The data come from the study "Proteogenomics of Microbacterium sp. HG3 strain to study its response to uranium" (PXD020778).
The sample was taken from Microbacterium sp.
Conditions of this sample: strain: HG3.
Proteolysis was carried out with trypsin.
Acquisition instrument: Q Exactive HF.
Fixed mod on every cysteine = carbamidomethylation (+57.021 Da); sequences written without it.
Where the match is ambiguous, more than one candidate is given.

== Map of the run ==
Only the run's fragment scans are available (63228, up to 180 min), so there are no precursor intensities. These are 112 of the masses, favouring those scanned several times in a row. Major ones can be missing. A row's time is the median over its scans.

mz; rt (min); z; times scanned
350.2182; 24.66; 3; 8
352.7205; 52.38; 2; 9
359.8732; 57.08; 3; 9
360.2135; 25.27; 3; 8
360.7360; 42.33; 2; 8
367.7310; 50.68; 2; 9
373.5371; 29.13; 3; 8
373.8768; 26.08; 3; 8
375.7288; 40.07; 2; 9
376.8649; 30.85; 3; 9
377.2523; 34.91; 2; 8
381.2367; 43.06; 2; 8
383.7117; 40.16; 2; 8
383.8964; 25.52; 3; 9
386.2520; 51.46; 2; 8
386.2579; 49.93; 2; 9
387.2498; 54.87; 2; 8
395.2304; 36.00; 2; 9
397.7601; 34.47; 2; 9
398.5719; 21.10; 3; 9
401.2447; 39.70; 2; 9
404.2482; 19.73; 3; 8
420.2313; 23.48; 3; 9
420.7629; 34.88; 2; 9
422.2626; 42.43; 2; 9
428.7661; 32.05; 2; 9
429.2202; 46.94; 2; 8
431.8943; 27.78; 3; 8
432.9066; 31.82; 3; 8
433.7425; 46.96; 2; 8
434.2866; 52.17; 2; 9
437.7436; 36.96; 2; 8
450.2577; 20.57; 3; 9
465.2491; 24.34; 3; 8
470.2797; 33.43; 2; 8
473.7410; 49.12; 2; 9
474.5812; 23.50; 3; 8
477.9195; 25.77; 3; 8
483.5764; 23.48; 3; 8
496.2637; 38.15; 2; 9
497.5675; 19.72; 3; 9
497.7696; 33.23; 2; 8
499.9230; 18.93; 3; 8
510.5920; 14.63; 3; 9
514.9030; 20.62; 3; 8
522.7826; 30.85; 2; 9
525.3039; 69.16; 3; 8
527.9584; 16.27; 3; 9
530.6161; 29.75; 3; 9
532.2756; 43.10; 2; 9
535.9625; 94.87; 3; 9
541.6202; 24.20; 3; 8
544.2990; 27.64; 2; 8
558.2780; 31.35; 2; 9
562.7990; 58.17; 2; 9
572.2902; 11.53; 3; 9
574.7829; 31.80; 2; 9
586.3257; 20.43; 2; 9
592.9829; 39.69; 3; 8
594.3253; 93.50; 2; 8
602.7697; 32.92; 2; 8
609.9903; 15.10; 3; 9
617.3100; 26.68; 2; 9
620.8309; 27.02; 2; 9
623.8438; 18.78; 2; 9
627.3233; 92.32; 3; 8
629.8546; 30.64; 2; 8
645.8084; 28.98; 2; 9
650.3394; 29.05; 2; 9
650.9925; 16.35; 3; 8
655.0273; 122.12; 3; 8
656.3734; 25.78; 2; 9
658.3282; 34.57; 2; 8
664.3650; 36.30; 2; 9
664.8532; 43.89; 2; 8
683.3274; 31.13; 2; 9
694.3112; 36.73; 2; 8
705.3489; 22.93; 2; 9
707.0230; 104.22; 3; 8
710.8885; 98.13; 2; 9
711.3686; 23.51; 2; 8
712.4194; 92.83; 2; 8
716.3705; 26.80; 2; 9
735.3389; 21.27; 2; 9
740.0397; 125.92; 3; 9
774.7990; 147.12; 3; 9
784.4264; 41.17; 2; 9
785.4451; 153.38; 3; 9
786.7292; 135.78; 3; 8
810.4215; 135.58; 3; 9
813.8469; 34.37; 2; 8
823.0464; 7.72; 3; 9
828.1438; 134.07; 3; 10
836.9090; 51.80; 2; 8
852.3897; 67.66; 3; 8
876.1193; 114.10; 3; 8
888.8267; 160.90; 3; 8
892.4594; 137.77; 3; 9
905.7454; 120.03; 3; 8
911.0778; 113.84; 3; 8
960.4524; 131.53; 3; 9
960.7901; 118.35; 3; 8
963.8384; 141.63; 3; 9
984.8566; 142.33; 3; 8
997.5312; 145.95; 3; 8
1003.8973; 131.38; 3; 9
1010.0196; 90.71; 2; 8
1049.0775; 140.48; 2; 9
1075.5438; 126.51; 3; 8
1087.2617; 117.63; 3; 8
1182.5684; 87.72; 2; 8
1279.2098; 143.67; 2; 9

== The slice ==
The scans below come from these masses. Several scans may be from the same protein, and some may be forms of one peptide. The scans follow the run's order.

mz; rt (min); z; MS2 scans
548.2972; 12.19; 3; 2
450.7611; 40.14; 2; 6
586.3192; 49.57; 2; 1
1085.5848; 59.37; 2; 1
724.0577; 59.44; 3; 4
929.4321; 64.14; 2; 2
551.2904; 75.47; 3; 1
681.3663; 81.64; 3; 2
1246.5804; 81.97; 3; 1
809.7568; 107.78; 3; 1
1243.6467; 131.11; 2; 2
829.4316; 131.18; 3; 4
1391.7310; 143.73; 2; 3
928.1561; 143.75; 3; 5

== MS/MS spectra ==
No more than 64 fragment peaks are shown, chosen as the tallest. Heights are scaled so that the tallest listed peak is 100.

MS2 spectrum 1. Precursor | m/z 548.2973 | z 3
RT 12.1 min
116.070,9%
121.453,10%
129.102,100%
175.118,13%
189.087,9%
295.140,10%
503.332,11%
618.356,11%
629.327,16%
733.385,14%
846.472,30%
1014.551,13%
Fragment annotation: 175.118 is y1+ | 503.332 is y4+ | 618.356 is y5+ | 733.385 is y6+ | 846.472 is y7+ | 1014.551 is y9+ | 189.087 is b2+ | 629.327 is b6+
Leading candidate: STKPSQPALDDISKR
Confidence in the match: firm
Source protein: Lrp/AsnC family transcriptional regulator (NMQ05_15815, A0ACD4B518, Microbacterium maritypicum)

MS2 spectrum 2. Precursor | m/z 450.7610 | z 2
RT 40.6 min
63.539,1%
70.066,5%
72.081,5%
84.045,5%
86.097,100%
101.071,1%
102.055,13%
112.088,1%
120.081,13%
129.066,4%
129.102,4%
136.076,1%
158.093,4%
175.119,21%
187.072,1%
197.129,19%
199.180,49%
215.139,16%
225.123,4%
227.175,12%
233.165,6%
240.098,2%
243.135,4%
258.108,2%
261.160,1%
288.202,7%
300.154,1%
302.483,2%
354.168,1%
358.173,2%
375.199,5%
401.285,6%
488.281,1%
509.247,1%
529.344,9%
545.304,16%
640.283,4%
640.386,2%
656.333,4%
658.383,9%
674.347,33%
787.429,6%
Fragment annotation: 175.119 is y1+ | 375.199 is y3+ | 488.281 is y4+ | 545.304 is y5+ | 674.347 is y6+ | 787.429 is y7+ | 227.175 is b2+ | 158.093 is y1-NH3+ | 358.173 is y3-NH3+ | 656.333 is y6-H2O+ | 199.180 is a2+ | 187.072 is internal-EG | 215.139 is internal-LE-CO | 225.123 is internal-LE-H2O | 243.135 is internal-LE | 300.154 is internal-LEG | 84.045 is Imm-E-H2O | 86.097 is Imm-L/I | 102.055 is Imm-E | 112.088 is Imm-R-NH3
Leading candidate: LLEGLAER
Confidence in the match: firm

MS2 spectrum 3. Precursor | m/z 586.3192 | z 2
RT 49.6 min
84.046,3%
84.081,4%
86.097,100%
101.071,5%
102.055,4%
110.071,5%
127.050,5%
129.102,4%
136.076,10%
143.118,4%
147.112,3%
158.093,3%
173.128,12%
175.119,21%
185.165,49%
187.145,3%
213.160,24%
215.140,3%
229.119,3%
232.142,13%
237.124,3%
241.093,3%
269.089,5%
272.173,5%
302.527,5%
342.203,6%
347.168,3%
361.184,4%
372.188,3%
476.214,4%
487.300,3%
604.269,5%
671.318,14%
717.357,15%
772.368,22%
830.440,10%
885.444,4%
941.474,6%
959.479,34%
Fragment annotation: 175.119 is y1+ | 232.142 is y2+ | 347.168 is y3+ | 476.214 is y4+ | 604.269 is y5+ | 717.357 is y6+ | 830.440 is y7+ | 959.479 is y8+ | 213.160 is b2+ | 342.203 is b3+ | 158.093 is y1-NH3+ | 941.474 is y8-H2O+ | 185.165 is a2+ | 229.119 is internal-VE | 84.046 is Imm-E-H2O | 86.097 is Imm-L/I | 101.071 is Imm-Q | 102.055 is Imm-E
Leading candidate: IVELLQEDGR
Confidence in the match: firm
Source protein: Lrp/AsnC family transcriptional regulator (NMQ05_15815, A0ACD4B518, Microbacterium maritypicum)

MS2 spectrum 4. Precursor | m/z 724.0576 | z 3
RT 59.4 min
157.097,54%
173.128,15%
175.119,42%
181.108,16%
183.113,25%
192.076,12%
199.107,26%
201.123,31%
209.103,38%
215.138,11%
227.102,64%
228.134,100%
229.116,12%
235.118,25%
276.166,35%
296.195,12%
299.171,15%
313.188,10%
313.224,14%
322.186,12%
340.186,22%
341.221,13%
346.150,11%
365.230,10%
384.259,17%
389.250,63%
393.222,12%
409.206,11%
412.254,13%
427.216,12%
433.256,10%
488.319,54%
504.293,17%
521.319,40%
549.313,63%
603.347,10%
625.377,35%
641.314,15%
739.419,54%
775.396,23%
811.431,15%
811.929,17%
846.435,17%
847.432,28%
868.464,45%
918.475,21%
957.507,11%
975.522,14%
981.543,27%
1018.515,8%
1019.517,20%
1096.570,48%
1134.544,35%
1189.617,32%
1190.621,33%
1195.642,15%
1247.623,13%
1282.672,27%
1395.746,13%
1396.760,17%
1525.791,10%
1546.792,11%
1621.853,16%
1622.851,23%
Fragment annotation: 175.119 is y1+ | 276.166 is y2+ | 389.250 is y3+ | 488.319 is y4+ | 625.377 is y5+ | 313.188 is y5++ | 739.419 is y6+ | 868.464 is y7+ | 981.543 is y8+ | 1096.570 is y9+ | 1195.642 is y10+ | 1282.672 is y11+ | 1395.746 is y12+ | 1621.853 is y14+ | 811.431 is y14++ | 157.097 is b2+ | 228.134 is b3+ | 341.221 is b4+ | 412.254 is b5+ | 549.313 is b6+ | 975.522 is b10+ | 1189.617 is b12+ | 957.507 is b10-H2O+ | 313.224 is a4+ | 384.259 is a5+ | 521.319 is a6+ | 173.128 is internal-LS-CO | 181.108 is internal-AH-CO | 183.113 is internal-LS-H2O | 199.107 is internal-PE-CO | 201.123 is internal-LS | 209.103 is internal-AH | 215.138 is internal-IT | 227.102 is internal-PE | 229.116 is internal-DL | 235.118 is internal-HP | 322.186 is internal-LAH | 340.186 is internal-PEL | 393.222 is internal-ALAH | 427.216 is internal-PELS | 641.314 is internal-PELSVD | 811.929 is y14++ isotope | 1190.621 is b12+ isotope | 1396.760 is y12+ isotope | 1622.851 is y14+ isotope
Leading candidate: GVALAHPELSVDLENHVITR
Confidence in the match: firm

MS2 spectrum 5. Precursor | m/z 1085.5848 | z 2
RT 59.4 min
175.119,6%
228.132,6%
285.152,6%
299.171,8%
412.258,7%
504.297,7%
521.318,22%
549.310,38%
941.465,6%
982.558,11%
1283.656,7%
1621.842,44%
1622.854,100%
The same neutral mass as scan 4, at another charge and at about the same time. Recurring here: scan 4's b3+, b6+, y1+ and y14+.
Fragment annotation: 175.119 is y1+ | 1621.842 is y14+ | 228.132 is b3+ | 549.310 is b6+ | 521.318 is a6+
Leading candidate: GVALAHPELSVDLENHVITR
Confidence in the match: tentative

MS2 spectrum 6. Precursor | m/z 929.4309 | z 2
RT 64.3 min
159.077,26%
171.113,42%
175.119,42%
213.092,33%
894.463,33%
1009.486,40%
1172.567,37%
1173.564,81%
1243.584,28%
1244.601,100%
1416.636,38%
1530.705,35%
Fragment annotation: 175.119 is y1+ | 894.463 is y7+ | 1009.486 is y8+ | 1172.567 is y9+ | 1243.584 is y10+ | 171.113 is b2+ | 159.077 is internal-GT
Leading candidate: VAGTNGDAYDYLNESIR
Confidence in the match: good

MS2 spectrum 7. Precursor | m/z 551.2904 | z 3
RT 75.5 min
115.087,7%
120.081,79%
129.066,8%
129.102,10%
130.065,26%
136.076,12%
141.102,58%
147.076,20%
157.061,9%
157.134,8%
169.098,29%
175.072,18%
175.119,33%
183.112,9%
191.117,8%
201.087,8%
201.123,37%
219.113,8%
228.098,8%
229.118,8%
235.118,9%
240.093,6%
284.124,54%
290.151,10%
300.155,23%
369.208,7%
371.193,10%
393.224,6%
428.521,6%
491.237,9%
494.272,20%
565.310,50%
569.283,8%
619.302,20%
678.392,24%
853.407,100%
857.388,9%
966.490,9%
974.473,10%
Fragment annotation: 175.119 is y1+ | 393.224 is y3+ | 494.272 is y4+ | 565.310 is y5+ | 678.392 is y6+ | 175.072 is b2+ | 974.473 is b9+ | 157.061 is b2-H2O+ | 228.098 is b3-H2O+ | 857.388 is b8-H2O+ | 147.076 is a2+ | 120.081 is Imm-F
Leading candidate: SSAADRWTVLATAFR
Confidence in the match: good

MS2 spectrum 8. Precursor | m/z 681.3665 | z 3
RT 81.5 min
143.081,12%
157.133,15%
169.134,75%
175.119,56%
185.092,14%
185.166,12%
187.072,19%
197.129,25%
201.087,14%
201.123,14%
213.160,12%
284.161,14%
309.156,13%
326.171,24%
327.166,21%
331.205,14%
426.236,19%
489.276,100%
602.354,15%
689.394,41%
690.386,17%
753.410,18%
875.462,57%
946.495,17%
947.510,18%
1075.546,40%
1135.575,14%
Fragment annotation: 175.119 is y1+ | 331.205 is y3+ | 489.276 is y5+ | 602.354 is y6+ | 689.394 is y7+ | 875.462 is y9+ | 946.495 is y10+ | 1075.546 is y11+ | 143.081 is b2+ | 327.166 is b4-H2O+ | 426.236 is b5-H2O+ | 753.410 is b8-H2O+ | 169.134 is internal-VP-CO | 185.166 is internal-VL-CO | 187.072 is internal-GE | 197.129 is internal-VP | 201.087 is internal-EA | 201.123 is internal-TV | 213.160 is internal-VL | 326.171 is internal-PVE
Leading candidate: AATTVLDVPVEAGESLGTGVR
Confidence in the match: good
Source protein: Arginase family protein (PWF71_10330, A0AAJ5SH97, Microbacterium maritypicum)

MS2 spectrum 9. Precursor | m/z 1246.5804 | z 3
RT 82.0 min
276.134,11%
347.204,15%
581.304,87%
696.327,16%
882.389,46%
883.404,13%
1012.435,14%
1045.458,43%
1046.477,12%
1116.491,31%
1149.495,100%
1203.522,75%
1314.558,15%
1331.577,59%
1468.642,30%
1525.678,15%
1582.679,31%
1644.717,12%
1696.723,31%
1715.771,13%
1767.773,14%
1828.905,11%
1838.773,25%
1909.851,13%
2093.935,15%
Fragment annotation: 347.204 is y3+ | 581.304 is y5+ | 696.327 is y6+ | 882.389 is y8+ | 1045.458 is y9+ | 1116.491 is y10+ | 1203.522 is y11+ | 1331.577 is y12+ | 1468.642 is y13+ | 1525.678 is y14+ | 1582.679 is y15+ | 1696.723 is y16+ | 1767.773 is y17+ | 1838.773 is y18+ | 1909.851 is y19+ | 2093.935 is y21+ | 276.134 is b3+ | 1012.435 is b10+ | 1149.495 is b11+ | 1715.771 is b17+ | 1828.905 is b18+ | 1314.558 is y12-NH3+
Leading candidate: GFASDNYSGIHPDVLAAIAAANGGHQSAYGEDAYTAR
Confidence in the match: firm

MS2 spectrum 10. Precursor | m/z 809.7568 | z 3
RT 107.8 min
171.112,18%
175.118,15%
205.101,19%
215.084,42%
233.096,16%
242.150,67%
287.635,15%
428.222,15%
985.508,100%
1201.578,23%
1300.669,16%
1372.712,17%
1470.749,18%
Fragment annotation: 175.118 is y1+ | 985.508 is y8+ | 1201.578 is y10+ | 1300.669 is y11+ | 1470.749 is y13+ | 233.096 is b2+ | 215.084 is b2-H2O+ | 205.101 is a2+ | 171.112 is internal-GI | 242.150 is internal-IQ
Leading candidate: MTEAGIIQIVAVTDPMQLGFHR
Confidence in the match: good
Source protein: Lrp/AsnC family transcriptional regulator (NMQ05_15815, A0ACD4B518, Microbacterium maritypicum)

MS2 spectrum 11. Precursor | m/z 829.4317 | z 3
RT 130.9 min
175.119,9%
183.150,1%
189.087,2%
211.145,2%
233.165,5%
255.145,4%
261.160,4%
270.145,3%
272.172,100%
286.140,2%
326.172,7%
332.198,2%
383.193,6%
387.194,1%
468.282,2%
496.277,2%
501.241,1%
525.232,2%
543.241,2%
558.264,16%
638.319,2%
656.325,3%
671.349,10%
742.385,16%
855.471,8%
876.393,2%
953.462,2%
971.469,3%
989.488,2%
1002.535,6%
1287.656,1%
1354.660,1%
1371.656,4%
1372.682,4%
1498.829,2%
Fragment annotation: 175.119 is y1+ | 272.172 is y2+ | 387.194 is y3+ | 501.241 is y4+ | 558.264 is y5+ | 671.349 is y6+ | 742.385 is y7+ | 855.471 is y8+ | 1002.535 is y9+ | 1287.656 is y12+ | 189.087 is b2+ | 876.393 is b9+ | 989.488 is b10+ | 1371.656 is b14+ | 255.145 is y2-NH3+ | 270.145 is b3-H2O+ | 543.241 is b6-H2O+ | 656.325 is b7-H2O+ | 971.469 is b10-H2O+ | 183.150 is internal-LP-CO | 211.145 is internal-LP | 233.165 is internal-LF-CO | 261.160 is internal-LF | 286.140 is internal-LDG | 326.172 is internal-DLP | 332.198 is internal-FIA | 383.193 is internal-PLDG | 496.277 is internal-PLDGL
Leading candidate: STVDGTLSDLPLDGLFIAIGNDPR
Confidence in the match: firm

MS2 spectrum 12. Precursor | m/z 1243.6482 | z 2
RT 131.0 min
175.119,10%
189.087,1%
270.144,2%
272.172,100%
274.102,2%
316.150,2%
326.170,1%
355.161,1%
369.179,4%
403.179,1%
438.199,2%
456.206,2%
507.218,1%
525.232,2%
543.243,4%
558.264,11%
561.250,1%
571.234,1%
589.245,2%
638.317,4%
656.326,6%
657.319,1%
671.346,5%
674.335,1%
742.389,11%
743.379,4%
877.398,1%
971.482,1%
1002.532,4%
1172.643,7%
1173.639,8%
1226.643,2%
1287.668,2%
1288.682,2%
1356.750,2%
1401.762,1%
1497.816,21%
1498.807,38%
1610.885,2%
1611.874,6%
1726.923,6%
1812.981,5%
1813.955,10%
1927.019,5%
Same neutral mass as scan 11, at another charge and at about the same time. Recurring here: scan 11's b2+, y1+, y2+, y5+, y6+, y7+, y9+ and y12+.
Fragment annotation: 175.119 is y1+ | 272.172 is y2+ | 558.264 is y5+ | 671.346 is y6+ | 742.389 is y7+ | 1002.532 is y9+ | 1172.643 is y11+ | 1287.668 is y12+ | 1497.816 is y14+ | 1610.885 is y15+ | 189.087 is b2+ | 403.179 is b4+ | 561.250 is b6+ | 674.335 is b7+ | 270.144 is b3-H2O+ | 543.243 is b6-H2O+ | 656.326 is b7-H2O+ | 971.482 is b10-H2O+ | 274.102 is internal-DGT | 316.150 is internal-TVD | 326.170 is internal-DLP | 1173.639 is y11+ isotope | 1288.682 is y12+ isotope
Leading candidate: STVDGTLSDLPLDGLFIAIGNDPR
Confidence in the match: firm

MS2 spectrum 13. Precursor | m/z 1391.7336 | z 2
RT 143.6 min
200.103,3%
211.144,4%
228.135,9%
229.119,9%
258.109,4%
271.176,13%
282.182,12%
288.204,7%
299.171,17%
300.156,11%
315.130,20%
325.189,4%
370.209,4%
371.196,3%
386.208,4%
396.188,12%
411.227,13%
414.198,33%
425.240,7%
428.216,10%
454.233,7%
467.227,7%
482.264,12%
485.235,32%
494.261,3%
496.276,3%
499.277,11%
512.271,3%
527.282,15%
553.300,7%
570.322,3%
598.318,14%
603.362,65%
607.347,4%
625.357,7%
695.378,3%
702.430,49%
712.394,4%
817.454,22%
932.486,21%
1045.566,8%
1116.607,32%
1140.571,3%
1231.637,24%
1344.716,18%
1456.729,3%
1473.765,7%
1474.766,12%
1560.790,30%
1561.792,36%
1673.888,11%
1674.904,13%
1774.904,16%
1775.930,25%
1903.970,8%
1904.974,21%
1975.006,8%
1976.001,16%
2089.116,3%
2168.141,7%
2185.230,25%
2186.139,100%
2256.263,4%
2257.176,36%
Fragment annotation: 288.204 is y2+ | 603.362 is y5+ | 702.430 is y6+ | 817.454 is y7+ | 932.486 is y8+ | 1045.566 is y9+ | 1116.607 is y10+ | 1231.637 is y11+ | 1344.716 is y12+ | 1473.765 is y13+ | 1560.790 is y14+ | 1673.888 is y15+ | 1774.904 is y16+ | 1903.970 is y17+ | 1975.006 is y18+ | 229.119 is b2+ | 300.156 is b3+ | 371.196 is b4+ | 428.216 is b5+ | 527.282 is b6+ | 598.318 is b7+ | 695.378 is b8+ | 271.176 is y2-NH3+ | 1456.729 is y13-NH3+ | 2168.141 is y20-NH3+ | 570.322 is a7+ | 200.103 is internal-AAG | 211.144 is internal-PL | 228.135 is internal-AGV | 258.109 is internal-DAA | 282.182 is internal-APL | 299.171 is internal-AAGV | 315.130 is internal-DAAG | 325.189 is internal-GVAP | 411.227 is internal-PLAE | 512.271 is internal-PLAET | 625.357 is internal-PLAETL | 1474.766 is y13+ isotope | 1561.792 is y14+ isotope | 1674.904 is y15+ isotope | 1976.001 is y18+ isotope
Leading candidate: IDAAGVAPLAETLSEIDAIDDVPAFLR
Confidence in the match: firm

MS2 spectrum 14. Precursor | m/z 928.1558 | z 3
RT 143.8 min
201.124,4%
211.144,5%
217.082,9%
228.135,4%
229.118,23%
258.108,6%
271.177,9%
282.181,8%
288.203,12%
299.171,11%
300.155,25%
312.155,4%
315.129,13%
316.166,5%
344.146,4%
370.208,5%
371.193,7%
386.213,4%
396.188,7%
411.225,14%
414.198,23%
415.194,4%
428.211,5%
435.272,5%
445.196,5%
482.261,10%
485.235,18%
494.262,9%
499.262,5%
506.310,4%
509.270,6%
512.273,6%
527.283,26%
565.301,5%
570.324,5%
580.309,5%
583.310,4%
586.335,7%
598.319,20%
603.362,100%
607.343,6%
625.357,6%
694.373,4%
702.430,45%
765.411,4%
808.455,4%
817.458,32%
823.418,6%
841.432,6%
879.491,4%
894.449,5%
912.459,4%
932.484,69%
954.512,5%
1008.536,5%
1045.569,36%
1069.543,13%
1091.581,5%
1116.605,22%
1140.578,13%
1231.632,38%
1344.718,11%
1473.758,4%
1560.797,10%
Same neutral mass as scan 13, at another charge and at about the same time. Shared peaks include scan 13's y7+, y8+, y9+, y10+, y11+, y12+, y13+ and y14+.
Fragment annotation: 288.203 is y2+ | 435.272 is y3+ | 506.310 is y4+ | 603.362 is y5+ | 702.430 is y6+ | 817.458 is y7+ | 932.484 is y8+ | 1045.569 is y9+ | 1116.605 is y10+ | 1231.632 is y11+ | 1344.718 is y12+ | 1473.758 is y13+ | 1560.797 is y14+ | 229.118 is b2+ | 300.155 is b3+ | 371.193 is b4+ | 428.211 is b5+ | 527.283 is b6+ | 598.319 is b7+ | 808.455 is b9+ | 879.491 is b10+ | 1008.536 is b11+ | 271.177 is y2-NH3+ | 586.335 is y5-NH3+ | 509.270 is b6-H2O+ | 580.309 is b7-H2O+ | 1091.581 is b12-H2O+ | 201.124 is a2+ | 570.324 is a7+ | 211.144 is internal-PL | 217.082 is internal-SE | 228.135 is internal-AGV | 258.108 is internal-DAA | 282.181 is internal-APL | 299.171 is internal-AAGV | 312.155 is internal-DVP | 315.129 is internal-DAAG | 316.166 is internal-PAF | 344.146 is internal-IDD | 411.225 is internal-PLAE | 445.196 is internal-SEID | 512.273 is internal-PLAET | 625.357 is internal-PLAETL
Leading candidate: IDAAGVAPLAETLSEIDAIDDVPAFLR
Confidence in the match: firm

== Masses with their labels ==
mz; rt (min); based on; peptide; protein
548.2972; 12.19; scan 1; STKPSQPALDDISKR; Lrp/AsnC family transcriptional regulator (A0ACD4B518)
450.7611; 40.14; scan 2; LLEGLAER; -
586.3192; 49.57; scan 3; IVELLQEDGR; Lrp/AsnC family transcriptional regulator (A0ACD4B518)
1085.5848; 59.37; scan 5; GVALAHPELSVDLENHVITR (uncertain); -
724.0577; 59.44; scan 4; GVALAHPELSVDLENHVITR; -
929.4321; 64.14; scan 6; VAGTNGDAYDYLNESIR; -
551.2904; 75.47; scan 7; SSAADRWTVLATAFR; -
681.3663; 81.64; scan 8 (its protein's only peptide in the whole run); AATTVLDVPVEAGESLGTGVR; Arginase family protein (A0AAJ5SH97) (rests on one peptide)
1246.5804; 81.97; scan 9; GFASDNYSGIHPDVLAAIAAANGGHQSAYGEDAYTAR; -
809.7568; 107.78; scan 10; MTEAGIIQIVAVTDPMQLGFHR; Lrp/AsnC family transcriptional regulator (A0ACD4B518)
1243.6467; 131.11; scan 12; STVDGTLSDLPLDGLFIAIGNDPR; -
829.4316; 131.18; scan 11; STVDGTLSDLPLDGLFIAIGNDPR; -
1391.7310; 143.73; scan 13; IDAAGVAPLAETLSEIDAIDDVPAFLR; -
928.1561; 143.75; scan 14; IDAAGVAPLAETLSEIDAIDDVPAFLR; -

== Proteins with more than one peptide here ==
- Scans 1, 3 and 10: 3 peptides of Lrp/AsnC family transcriptional regulator (NMQ05_15815, A0ACD4B518, Microbacterium maritypicum). These scans cover residues 2-26 and 50-71 of its 155 residues.